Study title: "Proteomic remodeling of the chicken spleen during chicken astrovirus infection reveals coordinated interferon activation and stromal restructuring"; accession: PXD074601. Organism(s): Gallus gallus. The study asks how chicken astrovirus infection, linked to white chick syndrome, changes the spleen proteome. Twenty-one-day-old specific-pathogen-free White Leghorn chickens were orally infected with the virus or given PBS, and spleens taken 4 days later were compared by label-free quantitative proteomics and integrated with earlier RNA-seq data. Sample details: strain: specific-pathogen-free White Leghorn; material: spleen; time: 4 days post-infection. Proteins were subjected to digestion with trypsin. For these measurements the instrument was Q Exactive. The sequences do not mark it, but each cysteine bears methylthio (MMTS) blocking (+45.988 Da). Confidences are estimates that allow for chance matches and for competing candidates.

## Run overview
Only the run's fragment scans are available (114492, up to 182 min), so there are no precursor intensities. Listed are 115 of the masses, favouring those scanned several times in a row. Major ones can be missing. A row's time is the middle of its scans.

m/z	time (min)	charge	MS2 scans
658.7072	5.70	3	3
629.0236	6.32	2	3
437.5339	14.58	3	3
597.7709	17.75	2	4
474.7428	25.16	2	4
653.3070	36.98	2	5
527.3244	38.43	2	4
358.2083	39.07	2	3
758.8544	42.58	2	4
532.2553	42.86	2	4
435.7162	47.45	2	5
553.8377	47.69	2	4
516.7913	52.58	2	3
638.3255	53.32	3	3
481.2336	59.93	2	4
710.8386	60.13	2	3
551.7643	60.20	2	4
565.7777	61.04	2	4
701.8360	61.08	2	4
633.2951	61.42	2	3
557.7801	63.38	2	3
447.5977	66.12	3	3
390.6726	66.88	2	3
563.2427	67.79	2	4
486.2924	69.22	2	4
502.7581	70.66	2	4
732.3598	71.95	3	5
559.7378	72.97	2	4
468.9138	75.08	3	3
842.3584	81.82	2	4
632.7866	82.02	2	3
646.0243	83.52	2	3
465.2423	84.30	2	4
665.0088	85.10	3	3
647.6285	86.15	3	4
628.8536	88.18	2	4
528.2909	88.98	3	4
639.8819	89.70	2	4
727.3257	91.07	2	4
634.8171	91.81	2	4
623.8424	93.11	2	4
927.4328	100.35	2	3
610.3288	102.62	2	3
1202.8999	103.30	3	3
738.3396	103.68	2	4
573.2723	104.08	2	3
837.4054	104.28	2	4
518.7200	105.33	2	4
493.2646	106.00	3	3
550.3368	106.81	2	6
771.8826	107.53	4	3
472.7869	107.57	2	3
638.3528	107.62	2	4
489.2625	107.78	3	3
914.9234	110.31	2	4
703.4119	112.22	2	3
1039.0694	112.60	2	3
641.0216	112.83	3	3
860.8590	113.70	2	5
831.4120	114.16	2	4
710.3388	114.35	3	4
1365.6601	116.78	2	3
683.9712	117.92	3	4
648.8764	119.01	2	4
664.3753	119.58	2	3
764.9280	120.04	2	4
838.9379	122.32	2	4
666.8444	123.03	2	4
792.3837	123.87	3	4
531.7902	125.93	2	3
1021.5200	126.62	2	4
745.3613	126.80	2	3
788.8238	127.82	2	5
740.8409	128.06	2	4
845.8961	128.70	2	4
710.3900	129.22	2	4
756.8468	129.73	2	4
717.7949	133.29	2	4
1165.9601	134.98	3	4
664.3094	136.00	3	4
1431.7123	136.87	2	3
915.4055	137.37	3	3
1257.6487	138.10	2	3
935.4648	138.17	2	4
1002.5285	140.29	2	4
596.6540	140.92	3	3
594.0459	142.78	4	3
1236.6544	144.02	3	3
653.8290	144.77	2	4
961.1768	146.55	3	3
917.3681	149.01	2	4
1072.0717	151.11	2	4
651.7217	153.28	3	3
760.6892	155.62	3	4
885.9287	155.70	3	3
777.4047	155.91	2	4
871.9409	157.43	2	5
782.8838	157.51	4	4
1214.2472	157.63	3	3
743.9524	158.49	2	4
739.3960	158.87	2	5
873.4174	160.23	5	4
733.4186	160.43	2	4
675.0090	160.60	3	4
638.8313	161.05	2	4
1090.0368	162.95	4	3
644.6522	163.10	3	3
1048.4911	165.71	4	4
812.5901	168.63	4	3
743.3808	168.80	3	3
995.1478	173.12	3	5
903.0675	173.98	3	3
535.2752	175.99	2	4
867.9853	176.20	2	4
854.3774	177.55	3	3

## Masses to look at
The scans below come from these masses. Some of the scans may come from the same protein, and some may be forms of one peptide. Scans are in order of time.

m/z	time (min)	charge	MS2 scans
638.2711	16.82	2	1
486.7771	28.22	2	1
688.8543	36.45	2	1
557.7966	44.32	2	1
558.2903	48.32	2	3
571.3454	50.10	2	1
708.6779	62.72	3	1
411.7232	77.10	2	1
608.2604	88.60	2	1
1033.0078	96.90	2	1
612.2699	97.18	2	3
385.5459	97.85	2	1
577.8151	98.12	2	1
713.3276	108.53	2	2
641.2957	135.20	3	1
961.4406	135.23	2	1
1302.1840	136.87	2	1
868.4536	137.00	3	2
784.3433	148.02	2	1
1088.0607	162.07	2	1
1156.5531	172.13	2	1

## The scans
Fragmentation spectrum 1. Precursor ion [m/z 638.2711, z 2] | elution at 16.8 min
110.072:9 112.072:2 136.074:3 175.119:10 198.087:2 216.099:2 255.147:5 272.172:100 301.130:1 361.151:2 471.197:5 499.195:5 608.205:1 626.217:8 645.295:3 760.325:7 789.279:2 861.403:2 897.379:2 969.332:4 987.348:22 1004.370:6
Sequence: QSYHN(deam)GNSDPR - very strong
Matched peaks:
- imm H, 110.07
- imm Y, 136.07
- y1, 175.12
- b2-H2O, 198.09
- b2, 216.10
- y2-NH3, 255.15
- y2, 272.17
- int YH, 301.13
- b3-H2O, 361.15
- b4-NH3, 499.20
- y6, 645.30
- y7, 760.33
- y8, 897.38
- b9-NH3, 987.35
- b9, 1004.37

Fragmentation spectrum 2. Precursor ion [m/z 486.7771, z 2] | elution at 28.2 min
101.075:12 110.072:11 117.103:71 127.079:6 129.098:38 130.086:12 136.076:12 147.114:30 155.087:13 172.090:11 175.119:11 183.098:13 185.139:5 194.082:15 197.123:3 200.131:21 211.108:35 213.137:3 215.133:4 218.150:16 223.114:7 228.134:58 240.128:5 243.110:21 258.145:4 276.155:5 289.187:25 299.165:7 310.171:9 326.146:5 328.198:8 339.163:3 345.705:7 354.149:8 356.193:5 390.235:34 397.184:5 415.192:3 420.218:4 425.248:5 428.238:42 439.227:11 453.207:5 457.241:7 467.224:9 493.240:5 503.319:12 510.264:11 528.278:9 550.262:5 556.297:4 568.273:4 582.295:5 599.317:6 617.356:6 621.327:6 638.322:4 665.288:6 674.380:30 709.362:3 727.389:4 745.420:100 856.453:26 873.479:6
Sequence: VQAGNITAAK - very strong
Matched peaks:
- y1-NH3, 130.09
- y1, 147.11
- b2-NH3, 211.11
- y2, 218.15
- b2, 228.13
- int AGN, 243.11
- y3, 289.19
- a4, 328.20
- b4-NH3, 339.16
- b4, 356.19
- y4, 390.24
- y9-H2O 2+, 428.24
- b5-NH3, 453.21
- y5, 503.32
- y6, 617.36
- y7, 674.38
- y8, 745.42
- y9-NH3, 856.45
- y9, 873.48

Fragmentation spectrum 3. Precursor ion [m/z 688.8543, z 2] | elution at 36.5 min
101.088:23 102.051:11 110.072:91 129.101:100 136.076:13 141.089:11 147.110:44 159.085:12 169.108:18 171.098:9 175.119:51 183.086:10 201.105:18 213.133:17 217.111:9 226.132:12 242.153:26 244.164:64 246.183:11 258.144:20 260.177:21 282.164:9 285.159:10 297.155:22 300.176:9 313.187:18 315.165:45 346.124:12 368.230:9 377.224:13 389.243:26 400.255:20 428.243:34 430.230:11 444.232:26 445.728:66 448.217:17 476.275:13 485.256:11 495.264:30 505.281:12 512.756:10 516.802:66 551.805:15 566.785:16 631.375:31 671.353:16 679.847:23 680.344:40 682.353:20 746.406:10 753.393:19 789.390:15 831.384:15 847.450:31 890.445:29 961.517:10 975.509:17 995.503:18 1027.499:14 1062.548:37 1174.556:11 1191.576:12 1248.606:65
Sequence: KGESQTDIEITR - very strong
Matched peaks:
- y1, 175.12
- b3-H2O, 297.16
- b3, 315.17
- y5, 631.38
- p-H2O 2+, 679.85
- p-NH3 2+, 680.34
- y6, 746.41
- y7, 847.45
- y8, 975.51
- y9, 1062.55
- y10-NH3, 1174.56
- y10, 1191.58
- y11, 1248.61

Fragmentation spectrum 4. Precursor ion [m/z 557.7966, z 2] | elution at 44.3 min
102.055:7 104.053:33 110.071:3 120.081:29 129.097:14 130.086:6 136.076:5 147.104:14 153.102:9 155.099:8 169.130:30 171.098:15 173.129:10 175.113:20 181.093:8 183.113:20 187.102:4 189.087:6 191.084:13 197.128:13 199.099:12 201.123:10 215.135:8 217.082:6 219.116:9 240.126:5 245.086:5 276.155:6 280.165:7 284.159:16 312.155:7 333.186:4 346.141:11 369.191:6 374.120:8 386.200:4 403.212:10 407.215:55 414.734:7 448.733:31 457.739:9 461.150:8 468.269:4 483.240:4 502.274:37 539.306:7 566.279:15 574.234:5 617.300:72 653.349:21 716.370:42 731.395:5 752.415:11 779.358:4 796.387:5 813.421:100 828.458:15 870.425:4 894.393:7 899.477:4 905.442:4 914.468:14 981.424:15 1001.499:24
Sequence: ISTPVDVNNR - very strong
Matched peaks:
- a2, 173.13
- b2-H2O, 183.11
- int ST, 189.09
- int PV, 197.13
- b2, 201.12
- b3-H2O, 284.16
- int PVD, 312.16
- y7 2+, 407.22
- y8-H2O 2+, 448.73
- y8 2+, 457.74
- y4, 502.27
- y5, 617.30
- y6, 716.37
- y7-NH3, 796.39
- y7, 813.42
- y8, 914.47
- y9, 1001.50

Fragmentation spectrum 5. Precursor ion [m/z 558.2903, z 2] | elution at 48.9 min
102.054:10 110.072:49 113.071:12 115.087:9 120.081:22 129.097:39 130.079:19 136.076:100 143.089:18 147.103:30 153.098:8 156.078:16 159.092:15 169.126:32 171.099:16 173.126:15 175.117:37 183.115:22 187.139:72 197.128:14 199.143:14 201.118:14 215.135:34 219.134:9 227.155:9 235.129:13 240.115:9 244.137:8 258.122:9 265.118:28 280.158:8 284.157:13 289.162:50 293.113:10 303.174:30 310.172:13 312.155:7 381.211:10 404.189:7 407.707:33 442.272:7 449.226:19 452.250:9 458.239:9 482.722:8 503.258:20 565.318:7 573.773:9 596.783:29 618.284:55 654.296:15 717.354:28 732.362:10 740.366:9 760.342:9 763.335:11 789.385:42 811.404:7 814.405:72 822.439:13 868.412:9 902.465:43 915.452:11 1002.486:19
Relative to scan 4, this peptide measures about 0.99 Da heavier. Moved by the same mass, divided by the ion's charge: scan 4's y4 to 503.26, y5 to 618.28, y6 to 717.35, y7 to 814.41, y7 2+ to 407.71.
Sequence: ISTPVDVN(deam)NR - strong or ISTPVDVNN(deam)R - very weak
Positional isomers that this scan does not fully resolve.
Matched peaks, assuming the first:
- y1, 175.12
- b2-H2O, 183.12
- b3-H2O, 284.16
- y2, 289.16
- int PVD, 312.16
- b4-H2O, 381.21
- y3, 404.19
- y7 2+, 407.71
- y8-H2O 2+, 449.23
- y4, 503.26
- y5, 618.28
- y6, 717.35
- y7, 814.41
- y8, 915.45
- y9, 1002.49

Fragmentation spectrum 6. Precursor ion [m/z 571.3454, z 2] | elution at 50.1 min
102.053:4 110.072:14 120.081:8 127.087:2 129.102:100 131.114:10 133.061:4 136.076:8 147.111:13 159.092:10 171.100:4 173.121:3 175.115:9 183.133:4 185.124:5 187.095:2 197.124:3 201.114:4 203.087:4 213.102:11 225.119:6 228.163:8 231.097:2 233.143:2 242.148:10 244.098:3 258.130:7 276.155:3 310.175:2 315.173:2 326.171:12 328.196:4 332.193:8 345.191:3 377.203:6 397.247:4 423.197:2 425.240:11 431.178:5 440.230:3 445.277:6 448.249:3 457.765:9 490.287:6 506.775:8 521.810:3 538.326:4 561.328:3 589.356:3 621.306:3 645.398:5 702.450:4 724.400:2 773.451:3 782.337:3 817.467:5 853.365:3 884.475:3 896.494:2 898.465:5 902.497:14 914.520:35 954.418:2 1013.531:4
Sequence: VKPDLVITEK - very strong
Matched peaks:
- y1-H2O, 129.10
- y1, 147.11
- y2, 276.16
- y3, 377.20
- y8 2+, 457.77
- y4, 490.29
- y9 2+, 521.81
- y5, 589.36
- y7, 817.47
- y8, 914.52
Another precursor seems to contribute: IQEQSLINAK, charge 2, m/z 572.32; its peaks: b2 242.15, y3 332.19, y4 445.28, y6 645.40, y7 773.45, y8 902.50

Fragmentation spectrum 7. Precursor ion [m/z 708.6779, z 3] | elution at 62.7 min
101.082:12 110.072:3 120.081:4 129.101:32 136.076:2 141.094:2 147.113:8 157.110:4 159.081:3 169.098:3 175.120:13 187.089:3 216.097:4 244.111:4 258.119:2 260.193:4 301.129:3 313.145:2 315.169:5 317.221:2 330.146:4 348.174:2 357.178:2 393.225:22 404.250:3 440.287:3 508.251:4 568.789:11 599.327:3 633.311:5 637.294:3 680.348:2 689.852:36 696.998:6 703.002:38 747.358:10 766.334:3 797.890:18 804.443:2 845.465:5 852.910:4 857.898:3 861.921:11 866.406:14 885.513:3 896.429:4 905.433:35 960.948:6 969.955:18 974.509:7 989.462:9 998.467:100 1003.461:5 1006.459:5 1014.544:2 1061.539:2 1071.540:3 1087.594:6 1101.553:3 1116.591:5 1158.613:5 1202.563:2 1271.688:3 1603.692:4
Sequence: KGESQTDIEITREEDFAR - very strong
Matched peaks:
- imm F, 120.08
- y1-H2O, 157.11
- b2-NH3, 169.10
- y1, 175.12
- int SQ, 216.10
- b3, 315.17
- y3, 393.23
- y4, 508.25
- y9 2+, 568.79
- y10 2+, 633.31
- y5, 637.29
- y11 2+, 689.85
- p-NH3 3+, 703.00
- y12 2+, 747.36
- y6, 766.33
- y13 2+, 797.89
- y14-H2O 2+, 852.91
- b15-NH3 2+, 857.90
- y14 2+, 861.92
- b15 2+, 866.41
- y15-H2O 2+, 896.43
- y15 2+, 905.43
- y16-H2O 2+, 960.95
- y16 2+, 969.96
- y17-H2O 2+, 989.46
- y17 2+, 998.47
- y8-NH3, 1006.46
- b10, 1101.55

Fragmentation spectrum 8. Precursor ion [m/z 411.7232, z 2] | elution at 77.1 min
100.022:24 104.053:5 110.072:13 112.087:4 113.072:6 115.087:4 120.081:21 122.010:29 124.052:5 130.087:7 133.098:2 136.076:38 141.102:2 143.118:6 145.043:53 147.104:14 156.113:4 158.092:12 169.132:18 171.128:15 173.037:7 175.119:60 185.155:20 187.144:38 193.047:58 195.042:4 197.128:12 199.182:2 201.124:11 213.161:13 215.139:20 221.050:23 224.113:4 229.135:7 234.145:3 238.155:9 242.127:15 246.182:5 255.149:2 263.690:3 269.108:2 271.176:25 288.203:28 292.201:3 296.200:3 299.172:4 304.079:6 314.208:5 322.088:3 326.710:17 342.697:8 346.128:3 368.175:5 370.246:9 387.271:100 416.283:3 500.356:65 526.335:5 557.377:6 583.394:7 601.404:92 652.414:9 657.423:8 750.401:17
Sequence: ACTIVLR picked at isotope +1 - very strong
Matched peaks:
- imm R-NH3, 112.09
- y1-NH3, 158.09
- y1, 175.12
- int TI-CO, 187.14
- a2, 193.05
- int TI-H2O, 197.13
- int IV, 213.16
- int TI, 215.14
- y2-NH3, 271.18
- y2, 288.20
- y5-H2O 2+, 292.20
- b3-H2O, 304.08
- int TIV, 314.21
- b3, 322.09
- y3-NH3, 370.25
- y3, 387.27
- y4, 500.36
- y5-H2O, 583.39
- y5, 601.40
- y6, 750.40

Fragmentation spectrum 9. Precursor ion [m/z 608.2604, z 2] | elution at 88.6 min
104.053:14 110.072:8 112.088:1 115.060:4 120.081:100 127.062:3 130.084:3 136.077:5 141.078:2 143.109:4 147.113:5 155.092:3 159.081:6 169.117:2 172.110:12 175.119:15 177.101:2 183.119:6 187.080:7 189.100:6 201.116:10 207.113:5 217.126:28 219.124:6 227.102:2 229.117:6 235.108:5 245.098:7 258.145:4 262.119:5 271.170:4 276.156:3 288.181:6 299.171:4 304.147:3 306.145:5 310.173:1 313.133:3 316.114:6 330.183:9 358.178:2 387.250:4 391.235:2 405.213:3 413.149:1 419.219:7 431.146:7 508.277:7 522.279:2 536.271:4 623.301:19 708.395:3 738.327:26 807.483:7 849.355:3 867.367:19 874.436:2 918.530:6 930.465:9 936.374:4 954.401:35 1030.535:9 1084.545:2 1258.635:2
Sequence: GGFSEDSCVLR - very strong
Matched peaks:
- imm R-NH3, 112.09
- imm F, 120.08
- y1, 175.12
- int FS-CO, 207.11
- int FS, 235.11
- b3, 262.12
- y4, 536.27
- y5, 623.30
- y6, 738.33
- y7-H2O, 849.36
- y7, 867.37
- y8, 954.40

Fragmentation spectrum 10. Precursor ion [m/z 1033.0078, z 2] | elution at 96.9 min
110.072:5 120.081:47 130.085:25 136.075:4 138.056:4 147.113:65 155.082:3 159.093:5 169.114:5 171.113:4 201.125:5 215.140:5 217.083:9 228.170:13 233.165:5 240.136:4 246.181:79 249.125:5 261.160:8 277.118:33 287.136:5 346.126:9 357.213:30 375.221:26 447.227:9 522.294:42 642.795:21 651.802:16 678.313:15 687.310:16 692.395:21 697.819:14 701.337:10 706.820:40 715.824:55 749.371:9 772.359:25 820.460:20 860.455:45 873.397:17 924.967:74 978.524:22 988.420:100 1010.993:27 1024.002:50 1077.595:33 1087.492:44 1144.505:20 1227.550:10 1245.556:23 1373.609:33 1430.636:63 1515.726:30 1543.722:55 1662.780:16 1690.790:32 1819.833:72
Sequence: TDELREEDVGTGAGLFEVK - very strong
Matched peaks:
- imm F, 120.08
- y1-NH3, 130.09
- y1, 147.11
- int GL, 171.11
- b2, 217.08
- y2-H2O, 228.17
- int LF-CO, 233.17
- y2, 246.18
- int FE-CO, 249.13
- int LF, 261.16
- int FE, 277.12
- int GTGA, 287.14
- b3, 346.13
- y3-H2O, 357.21
- y3, 375.22
- int GLFE, 447.23
- y4, 522.29
- b12-H2O 2+, 642.80
- b12 2+, 651.80
- b13-H2O 2+, 678.31
- b13 2+, 687.31
- y6, 692.40
- b14-H2O 2+, 706.82
- b14 2+, 715.82
- b15 2+, 772.36
- y8, 820.46
- y16 2+, 860.46
- b7, 873.40
- y17 2+, 924.97
- y10, 978.52
- b8, 988.42
- p-H2O 2+, 1024.00
- y11, 1077.60
- b9, 1087.49
- b10, 1144.51
- b11-H2O, 1227.55
- b11, 1245.56
- b13, 1373.61
- b14, 1430.64
- a15, 1515.73
- b15, 1543.72
- b16, 1690.79
- b17, 1819.83

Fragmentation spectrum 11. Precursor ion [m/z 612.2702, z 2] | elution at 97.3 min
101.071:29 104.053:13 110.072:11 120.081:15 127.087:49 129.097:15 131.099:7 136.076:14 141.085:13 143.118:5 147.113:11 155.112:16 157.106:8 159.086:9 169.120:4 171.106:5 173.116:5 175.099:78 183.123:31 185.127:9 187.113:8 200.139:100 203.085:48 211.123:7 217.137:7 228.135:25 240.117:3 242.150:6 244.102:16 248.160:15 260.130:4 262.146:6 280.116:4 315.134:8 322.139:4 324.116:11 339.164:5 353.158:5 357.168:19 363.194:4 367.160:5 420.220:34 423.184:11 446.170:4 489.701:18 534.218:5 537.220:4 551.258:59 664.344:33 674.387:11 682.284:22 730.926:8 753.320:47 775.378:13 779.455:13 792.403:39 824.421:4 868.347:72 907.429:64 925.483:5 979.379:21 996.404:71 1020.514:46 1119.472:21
Sequence: NLQDAMQVCR - very strong
Matched peaks:
- imm Q, 101.07
- imm M, 104.05
- a2, 200.14
- b2, 228.14
- y2, 324.12
- b3-NH3, 339.16
- y3, 423.18
- int QDAM, 446.17
- y8-H2O 2+, 489.70
- y4-NH3, 534.22
- y5, 682.28
- y6, 753.32
- y7, 868.35
- y8-NH3, 979.38
- y8, 996.40

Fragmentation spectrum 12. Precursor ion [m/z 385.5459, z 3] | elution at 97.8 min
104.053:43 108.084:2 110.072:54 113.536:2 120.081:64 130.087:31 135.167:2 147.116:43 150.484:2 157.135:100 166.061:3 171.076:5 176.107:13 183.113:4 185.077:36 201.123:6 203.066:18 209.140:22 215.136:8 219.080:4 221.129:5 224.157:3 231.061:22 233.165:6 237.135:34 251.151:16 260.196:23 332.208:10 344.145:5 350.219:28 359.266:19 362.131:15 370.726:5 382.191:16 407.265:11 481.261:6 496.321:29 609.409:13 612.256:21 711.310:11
Sequence: ALDDMIHVLK - very strong
Matched peaks:
- imm M, 104.05
- imm H, 110.07
- y1-NH3, 130.09
- y1, 147.12
- a2, 157.14
- int DD-CO, 203.07
- int HV-CO, 209.14
- int DD, 231.06
- int HV, 237.14
- int IH, 251.15
- y2, 260.20
- int LDD, 344.15
- int IHV, 350.22
- y3, 359.27
- y6 2+, 370.73
- int MIH, 382.19
- int MIHV, 481.26
- y4, 496.32
- y5, 609.41

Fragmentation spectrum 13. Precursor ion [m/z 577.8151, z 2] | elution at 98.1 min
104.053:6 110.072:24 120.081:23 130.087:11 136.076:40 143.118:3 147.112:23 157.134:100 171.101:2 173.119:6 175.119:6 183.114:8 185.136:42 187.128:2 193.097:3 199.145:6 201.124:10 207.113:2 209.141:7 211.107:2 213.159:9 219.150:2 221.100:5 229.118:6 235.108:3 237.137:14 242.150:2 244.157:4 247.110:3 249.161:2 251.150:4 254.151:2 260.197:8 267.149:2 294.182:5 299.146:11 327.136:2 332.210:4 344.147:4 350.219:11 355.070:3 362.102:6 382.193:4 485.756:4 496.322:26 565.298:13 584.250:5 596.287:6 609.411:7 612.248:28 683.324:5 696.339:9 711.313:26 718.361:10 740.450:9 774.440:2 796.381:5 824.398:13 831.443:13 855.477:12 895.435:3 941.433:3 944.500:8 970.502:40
Same neutral mass as scan 12, in a different charge state and at about the same time. Shared peaks include scan 12's y1, y2, y4 and y5.
Sequence: ALDDMIHVLK - very strong
Matched peaks:
- imm M, 104.05
- imm H, 110.07
- y1-NH3, 130.09
- y1, 147.11
- a2, 157.13
- int LD-CO, 201.12
- int HV-CO, 209.14
- int VL, 213.16
- int LD, 229.12
- int HV, 237.14
- int IH, 251.15
- y2, 260.20
- int LDD, 344.15
- int IHV, 350.22
- int DDM, 362.10
- int MIH, 382.19
- y8 2+, 485.76
- y4, 496.32
- y5, 609.41
- y6, 740.45
- y7, 855.48
- b8, 895.44
- y8, 970.50

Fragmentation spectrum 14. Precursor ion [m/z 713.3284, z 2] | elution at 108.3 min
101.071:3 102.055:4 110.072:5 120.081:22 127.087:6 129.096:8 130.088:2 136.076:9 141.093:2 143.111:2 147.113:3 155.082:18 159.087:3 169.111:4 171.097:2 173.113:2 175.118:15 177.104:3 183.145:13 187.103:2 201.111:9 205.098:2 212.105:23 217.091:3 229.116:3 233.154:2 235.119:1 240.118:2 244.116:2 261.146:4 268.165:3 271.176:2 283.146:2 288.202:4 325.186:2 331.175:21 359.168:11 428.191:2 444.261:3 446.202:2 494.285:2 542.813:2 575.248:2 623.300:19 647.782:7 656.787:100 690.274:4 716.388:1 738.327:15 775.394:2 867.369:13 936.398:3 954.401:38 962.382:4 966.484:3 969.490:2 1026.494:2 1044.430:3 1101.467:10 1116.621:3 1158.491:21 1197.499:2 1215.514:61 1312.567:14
Compared with scan 9, this peptide measures about 210.14 Da heavier. The peaks in common include scan 9's y1, y5, y6, y7 and y8.
Sequence: IPGGFSEDSCVLR - very strong
Matched peaks:
- imm E, 102.06
- imm F, 120.08
- int PG-CO, 127.09
- int PG, 155.08
- y1, 175.12
- int GF-CO, 177.10
- int GF, 205.10
- int PGG, 212.11
- b3, 268.17
- y2-NH3, 271.18
- y2, 288.20
- b4, 325.19
- int PGGF, 359.17
- int PGGFS, 446.20
- int PGGFSE, 575.25
- y5, 623.30
- y12-H2O 2+, 647.78
- y12 2+, 656.79
- y6, 738.33
- y7, 867.37
- y8-H2O, 936.40
- y8, 954.40
- y9, 1101.47
- y10, 1158.49
- y11-H2O, 1197.50
- y11, 1215.51
- y12, 1312.57

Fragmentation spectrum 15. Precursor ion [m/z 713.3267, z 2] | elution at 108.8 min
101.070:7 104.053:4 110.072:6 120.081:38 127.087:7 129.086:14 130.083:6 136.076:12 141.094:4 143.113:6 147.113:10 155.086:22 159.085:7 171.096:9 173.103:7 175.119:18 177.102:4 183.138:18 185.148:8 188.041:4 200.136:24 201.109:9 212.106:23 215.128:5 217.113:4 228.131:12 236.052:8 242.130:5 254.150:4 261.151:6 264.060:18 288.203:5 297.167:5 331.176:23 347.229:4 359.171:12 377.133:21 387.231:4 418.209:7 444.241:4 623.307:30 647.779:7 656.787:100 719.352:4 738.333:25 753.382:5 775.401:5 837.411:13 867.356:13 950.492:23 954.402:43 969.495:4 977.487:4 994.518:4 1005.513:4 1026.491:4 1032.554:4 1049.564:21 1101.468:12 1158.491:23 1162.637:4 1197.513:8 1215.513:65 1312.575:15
Same precursor as scan 14. The peaks in common include scan 14's y5, y6, y8, y9, y10, y11, y12 and y12 2+.
Sequence: IPGGFSEDSCVLR - very strong
Matched peaks:
- imm F, 120.08
- y1, 175.12
- y2, 288.20
- int PGGF, 359.17
- y5, 623.31
- y12-H2O 2+, 647.78
- y12 2+, 656.79
- y6, 738.33
- y8, 954.40
- y9, 1101.47
- y10, 1158.49
- y11-H2O, 1197.51
- y11, 1215.51
- y12, 1312.58
Another precursor seems to contribute: NCIVLVDSTPYR, charge 2, m/z 713.34; its peaks: b3 377.13, y7 837.41, y8 950.49, y9 1049.56

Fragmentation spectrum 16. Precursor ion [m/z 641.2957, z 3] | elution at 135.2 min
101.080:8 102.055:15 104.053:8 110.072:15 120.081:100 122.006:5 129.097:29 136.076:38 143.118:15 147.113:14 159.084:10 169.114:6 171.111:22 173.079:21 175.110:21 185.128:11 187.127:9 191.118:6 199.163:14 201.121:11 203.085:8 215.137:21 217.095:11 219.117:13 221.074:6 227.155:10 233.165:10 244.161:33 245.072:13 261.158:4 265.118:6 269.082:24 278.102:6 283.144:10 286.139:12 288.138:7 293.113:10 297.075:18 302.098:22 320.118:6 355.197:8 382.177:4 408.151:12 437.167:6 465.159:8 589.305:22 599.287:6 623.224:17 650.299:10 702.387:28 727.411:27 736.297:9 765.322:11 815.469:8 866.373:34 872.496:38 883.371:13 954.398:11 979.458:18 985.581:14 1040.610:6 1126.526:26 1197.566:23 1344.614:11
Sequence: IGDEYFAFITDCKEPK - very strong
Matched peaks:
- imm E, 102.06
- imm F, 120.08
- imm Y, 136.08
- a2, 143.12
- y1, 147.11
- b2, 171.11
- y2, 244.16
- b3, 286.14
- int GDE, 302.10
- y3-H2O, 355.20
- int YFA, 382.18
- int GDEY, 465.16
- y10 2+, 599.29
- y5, 650.30
- y6, 765.32
- y7, 866.37
- y8, 979.46
- y9, 1126.53
- y10, 1197.57
- y11, 1344.61

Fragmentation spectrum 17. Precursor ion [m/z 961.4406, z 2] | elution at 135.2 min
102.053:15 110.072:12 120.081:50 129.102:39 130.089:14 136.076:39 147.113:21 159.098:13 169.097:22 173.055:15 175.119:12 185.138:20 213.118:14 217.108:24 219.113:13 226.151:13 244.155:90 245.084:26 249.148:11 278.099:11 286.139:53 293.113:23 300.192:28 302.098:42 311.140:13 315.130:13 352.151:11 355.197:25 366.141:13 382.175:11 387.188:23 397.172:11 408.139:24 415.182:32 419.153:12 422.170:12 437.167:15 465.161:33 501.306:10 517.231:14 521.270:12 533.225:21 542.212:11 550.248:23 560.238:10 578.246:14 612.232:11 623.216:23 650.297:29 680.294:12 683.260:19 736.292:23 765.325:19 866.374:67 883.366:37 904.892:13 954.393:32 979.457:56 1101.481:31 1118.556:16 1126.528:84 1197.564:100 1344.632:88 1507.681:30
Same neutral mass as scan 16, at another charge and at about the same time. The peaks in common include scan 16's y1, y5, y6, y7, y8, y9, y10 and y11.
Sequence: IGDEYFAFITDCKEPK - very strong
Matched peaks:
- imm F, 120.08
- y1-H2O, 129.10
- imm Y, 136.08
- y1, 147.11
- int GD, 173.06
- int FA, 219.11
- int CK, 278.10
- b3, 286.14
- int EY, 293.11
- int GDE, 302.10
- int YF, 311.14
- y3-H2O, 355.20
- int YFA, 382.18
- a4, 387.19
- b4-H2O, 397.17
- int DEY, 408.14
- b4, 415.18
- int GDEY, 465.16
- y4, 501.31
- a5, 550.25
- b5-H2O, 560.24
- b5, 578.25
- y5, 650.30
- y6, 765.33
- y7, 866.37
- y15 2+, 904.89
- y8, 979.46
- y9, 1126.53
- y10, 1197.56
- y11, 1344.63

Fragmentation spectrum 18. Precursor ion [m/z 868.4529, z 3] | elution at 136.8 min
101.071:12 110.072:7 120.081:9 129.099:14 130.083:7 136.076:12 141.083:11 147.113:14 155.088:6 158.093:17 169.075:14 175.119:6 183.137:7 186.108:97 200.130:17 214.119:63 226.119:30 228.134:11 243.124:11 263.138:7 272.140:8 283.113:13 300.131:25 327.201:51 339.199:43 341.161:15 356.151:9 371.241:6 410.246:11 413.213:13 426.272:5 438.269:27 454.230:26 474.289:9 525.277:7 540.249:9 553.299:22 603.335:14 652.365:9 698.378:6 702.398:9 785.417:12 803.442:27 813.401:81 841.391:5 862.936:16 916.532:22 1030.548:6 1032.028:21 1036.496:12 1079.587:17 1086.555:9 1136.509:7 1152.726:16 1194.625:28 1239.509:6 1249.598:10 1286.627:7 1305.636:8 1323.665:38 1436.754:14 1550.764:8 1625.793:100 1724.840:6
Sequence: NVLVDPQLVPGGGAAEMAVSHALTEK - strong
Matched peaks:
- imm Q, 101.07
- imm H, 110.07
- y1, 147.11
- b2, 214.12
- b3, 327.20
- b4, 426.27
- int PQLV, 438.27
- int DPQL, 454.23
- y6, 698.38
- y7, 785.42
- y17 2+, 813.40
- y18 2+, 862.94
- y21 2+, 1032.03
- y10, 1086.56
- y12, 1286.63
- y17, 1625.79
- y18, 1724.84
Another precursor seems to contribute: NANLEDYLTVEDLVK, charge 2, m/z 868.44; its peaks: b3 300.13, b4 413.21, y4 474.29, y5 603.34, y6 702.40, y8 916.53, y10 1194.63, y11 1323.67, y12 1436.75

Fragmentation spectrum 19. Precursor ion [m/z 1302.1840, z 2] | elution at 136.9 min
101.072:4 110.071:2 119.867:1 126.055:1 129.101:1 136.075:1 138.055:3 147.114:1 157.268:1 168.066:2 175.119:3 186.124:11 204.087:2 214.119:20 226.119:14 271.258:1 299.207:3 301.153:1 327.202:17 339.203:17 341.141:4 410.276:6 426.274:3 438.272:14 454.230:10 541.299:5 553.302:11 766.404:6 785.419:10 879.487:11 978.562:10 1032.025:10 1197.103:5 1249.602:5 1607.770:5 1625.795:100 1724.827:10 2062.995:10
Same neutral mass as scan 18, in a different charge state and at about the same time. Shared peaks include scan 18's b2, b3, b4, y1, y7, y17 and y21 2+.
Sequence: NVLVDPQLVPGGGAAEMAVSHALTEK - strong
Matched peaks:
- imm Q, 101.07
- imm H, 110.07
- y1-H2O, 129.10
- y1, 147.11
- a2, 186.12
- b2, 214.12
- int PQ, 226.12
- a3, 299.21
- b3, 327.20
- int PQL, 339.20
- b4, 426.27
- int PQLV, 438.27
- int DPQL, 454.23
- b5, 541.30
- b7, 766.40
- y7, 785.42
- b8, 879.49
- b9, 978.56
- y21 2+, 1032.03
- y17-H2O, 1607.77
- y17, 1625.80

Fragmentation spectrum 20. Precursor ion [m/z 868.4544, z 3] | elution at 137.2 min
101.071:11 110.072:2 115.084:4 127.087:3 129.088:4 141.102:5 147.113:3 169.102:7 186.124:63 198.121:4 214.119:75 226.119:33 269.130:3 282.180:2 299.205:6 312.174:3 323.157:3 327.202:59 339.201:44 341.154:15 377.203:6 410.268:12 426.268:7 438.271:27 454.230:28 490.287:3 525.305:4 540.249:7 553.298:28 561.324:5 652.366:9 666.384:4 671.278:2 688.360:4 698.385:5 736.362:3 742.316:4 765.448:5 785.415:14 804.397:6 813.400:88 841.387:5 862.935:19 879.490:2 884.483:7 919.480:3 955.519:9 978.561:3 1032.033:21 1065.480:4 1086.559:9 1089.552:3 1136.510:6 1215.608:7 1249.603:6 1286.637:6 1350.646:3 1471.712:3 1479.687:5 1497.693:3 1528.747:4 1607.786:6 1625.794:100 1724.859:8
The same precursor as scan 18. The peaks in common include that scan's y7, y10, y12, y17, y17 2+, y18, y18 2+ and y21 2+.
Sequence: NVLVDPQLVPGGGAAEMAVSHALTEK - very strong
Matched peaks:
- imm Q, 101.07
- imm H, 110.07
- y1, 147.11
- a2, 186.12
- b2, 214.12
- int PQ, 226.12
- a3, 299.21
- b3, 327.20
- int PQL, 339.20
- y3, 377.20
- b4, 426.27
- int PQLV, 438.27
- int DPQL, 454.23
- y4, 490.29
- y5, 561.32
- y6, 698.39
- y15 2+, 736.36
- y7, 785.42
- y17-H2O 2+, 804.40
- y17 2+, 813.40
- y18 2+, 862.94
- b8, 879.49
- y8, 884.48
- y19 2+, 919.48
- y9, 955.52
- b9, 978.56
- y21 2+, 1032.03
- y10, 1086.56
- y22 2+, 1089.55
- y11, 1215.61
- y12, 1286.64
- y15, 1471.71
- y16, 1528.75
- y17-H2O, 1607.79
- y17, 1625.79
- y18, 1724.86

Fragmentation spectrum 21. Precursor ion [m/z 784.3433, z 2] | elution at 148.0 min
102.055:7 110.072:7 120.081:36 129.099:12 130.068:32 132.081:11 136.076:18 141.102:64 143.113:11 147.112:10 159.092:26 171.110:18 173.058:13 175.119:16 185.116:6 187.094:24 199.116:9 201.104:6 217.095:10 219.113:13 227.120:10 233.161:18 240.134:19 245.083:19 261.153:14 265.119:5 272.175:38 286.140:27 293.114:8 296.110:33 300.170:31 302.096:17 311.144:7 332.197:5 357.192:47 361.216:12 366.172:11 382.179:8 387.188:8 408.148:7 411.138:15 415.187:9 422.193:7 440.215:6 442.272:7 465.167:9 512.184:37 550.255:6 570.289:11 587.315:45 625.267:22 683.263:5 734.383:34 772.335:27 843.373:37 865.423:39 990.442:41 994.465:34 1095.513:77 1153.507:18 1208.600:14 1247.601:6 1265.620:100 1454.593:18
Relative to scan 16, the neutral mass is about 354.19 Da lighter. Recurring here: that scan's b2, b3 and y1. Shifted by that mass: scan 16's y5 to 296.11 (y2 here), y6 to 411.14 (y3 here), y7 to 512.18 (y4 here), y8 to 625.27 (y5 here), y9 to 772.34 (y6 here).
Sequence: IGDEYFAFITDCK - very strong
Matched peaks:
- imm E, 102.06
- imm F, 120.08
- imm Y, 136.08
- y1, 147.11
- b2, 171.11
- b3, 286.14
- y2, 296.11
- int GDE, 302.10
- int AFI, 332.20
- int YFA, 382.18
- a4, 387.19
- y3, 411.14
- b4, 415.19
- y7 2+, 422.19
- y4, 512.18
- y5, 625.27
- y6, 772.34
- y7, 843.37
- y8, 990.44
- y9, 1153.51
- y12, 1454.59
Another precursor seems to contribute: LWGLTEMFPESVR, charge 2, m/z 782.90; its peaks: y1 175.12, b2 300.17, b3 357.19, y5 587.32, y6 734.38, y7 865.42, y8 994.47, y9 1095.51, y10 1208.60, y11 1265.62

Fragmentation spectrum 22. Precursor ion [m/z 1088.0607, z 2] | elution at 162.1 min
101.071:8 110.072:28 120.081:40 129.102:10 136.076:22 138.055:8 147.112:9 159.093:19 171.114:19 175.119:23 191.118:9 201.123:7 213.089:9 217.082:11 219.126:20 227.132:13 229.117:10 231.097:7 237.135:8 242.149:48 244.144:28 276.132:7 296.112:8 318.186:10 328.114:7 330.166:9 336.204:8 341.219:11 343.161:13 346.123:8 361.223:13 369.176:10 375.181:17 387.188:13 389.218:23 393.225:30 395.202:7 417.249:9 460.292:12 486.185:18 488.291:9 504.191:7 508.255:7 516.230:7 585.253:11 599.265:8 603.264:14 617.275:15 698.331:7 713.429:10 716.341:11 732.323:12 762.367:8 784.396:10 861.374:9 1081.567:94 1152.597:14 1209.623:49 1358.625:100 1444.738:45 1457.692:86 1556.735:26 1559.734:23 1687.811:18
Sequence: GLAFVQDPDGYWIEILNPK - strong
Matched peaks:
- imm Q, 101.07
- imm F, 120.08
- y1-H2O, 129.10
- imm Y, 136.08
- y1, 147.11
- imm W, 159.09
- b2, 171.11
- b3, 242.15
- int DPD, 328.11
- int ILN, 341.22
- int VQD, 343.16
- a4, 361.22
- b4, 389.22
- a5, 460.29
- b5, 488.29
- y6, 713.43
- y12, 1444.74
- y14, 1687.81

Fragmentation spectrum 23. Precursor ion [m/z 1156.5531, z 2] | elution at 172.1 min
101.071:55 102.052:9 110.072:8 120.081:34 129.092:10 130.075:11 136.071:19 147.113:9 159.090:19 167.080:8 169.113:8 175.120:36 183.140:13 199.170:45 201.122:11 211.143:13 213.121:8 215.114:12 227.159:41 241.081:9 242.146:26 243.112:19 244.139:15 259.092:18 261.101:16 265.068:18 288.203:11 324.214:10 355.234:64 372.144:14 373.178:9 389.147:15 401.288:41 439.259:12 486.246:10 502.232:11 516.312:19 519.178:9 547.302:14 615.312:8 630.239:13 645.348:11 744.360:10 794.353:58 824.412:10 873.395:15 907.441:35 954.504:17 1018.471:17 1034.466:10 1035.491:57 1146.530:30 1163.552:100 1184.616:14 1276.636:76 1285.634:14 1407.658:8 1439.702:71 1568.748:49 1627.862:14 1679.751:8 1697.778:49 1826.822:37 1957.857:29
Sequence: ILQMEEEYIQQICEDLLR - very strong
Matched peaks:
- imm Q, 101.07
- y1, 175.12
- int EE-H2O, 241.08
- int EE, 259.09
- y2, 288.20
- b3, 355.23
- int QME, 389.15
- y3, 401.29
- int LQME, 502.23
- y4, 516.31
- int MEEE, 519.18
- b5, 615.31
- y5, 645.35
- b6, 744.36
- y6, 794.35
- b7, 873.40
- y7, 907.44
- b8-H2O, 1018.47
- y16-H2O 2+, 1034.47
- y8, 1035.49
- y9-NH3, 1146.53
- y9, 1163.55
- y10, 1276.64
- y11, 1439.70
- y12, 1568.75
- y13-H2O, 1679.75
- y13, 1697.78
- y14, 1826.82
- y15, 1957.86

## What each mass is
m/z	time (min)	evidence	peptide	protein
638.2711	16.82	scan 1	QSYHN(deam)GNSDPR	GLO1
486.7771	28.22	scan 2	VQAGNITAAK	CCT3
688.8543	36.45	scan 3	KGESQTDIEITR	CCT3
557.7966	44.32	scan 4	ISTPVDVNNR	CCT3
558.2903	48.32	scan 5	ISTPVDVN(deam)NR (site uncertain)	CCT3
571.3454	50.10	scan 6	VKPDLVITEK	CCT3
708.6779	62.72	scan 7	KGESQTDIEITREEDFAR	CCT3
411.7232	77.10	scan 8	ACTIVLR picked at isotope +1	CCT3
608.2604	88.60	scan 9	GGFSEDSCVLR	CCT3
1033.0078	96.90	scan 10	TDELREEDVGTGAGLFEVK	CCT3
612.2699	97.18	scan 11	NLQDAMQVCR	CCT3
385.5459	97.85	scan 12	ALDDMIHVLK	CCT3
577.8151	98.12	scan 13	ALDDMIHVLK	CCT3
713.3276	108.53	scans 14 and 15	IPGGFSEDSCVLR	CCT3
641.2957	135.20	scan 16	IGDEYFAFITDCKEPK	CCT3
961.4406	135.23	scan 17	IGDEYFAFITDCKEPK	CCT3
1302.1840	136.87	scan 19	NVLVDPQLVPGGGAAEMAVSHALTEK	CCT3
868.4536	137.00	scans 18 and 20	NVLVDPQLVPGGGAAEMAVSHALTEK	CCT3
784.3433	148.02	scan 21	IGDEYFAFITDCK	CCT3
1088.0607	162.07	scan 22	GLAFVQDPDGYWIEILNPK	GLO1
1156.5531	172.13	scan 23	ILQMEEEYIQQICEDLLR	CCT3

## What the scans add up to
- Scans 1 and 22: 2 peptides of Lactoylglutathione lyase (GLO1, A0A1L1RZK1). These scans cover residues 109-119 and 156-174 of its 180 residues.
- Scans 2, 3, 4, 5, 6, 7, 8, 9, 10, 11, 12, 13, 14, 15, 16, 17, 18, 19, 20, 21 and 23: 15 peptides of T-complex protein 1 subunit gamma (CCT3, A0A8V1AJS6). These scans cover residues 22-31, 129-138, 140-149, 204-216, 249-294, 335-353, 355-377 and 390-425 of its 545 residues.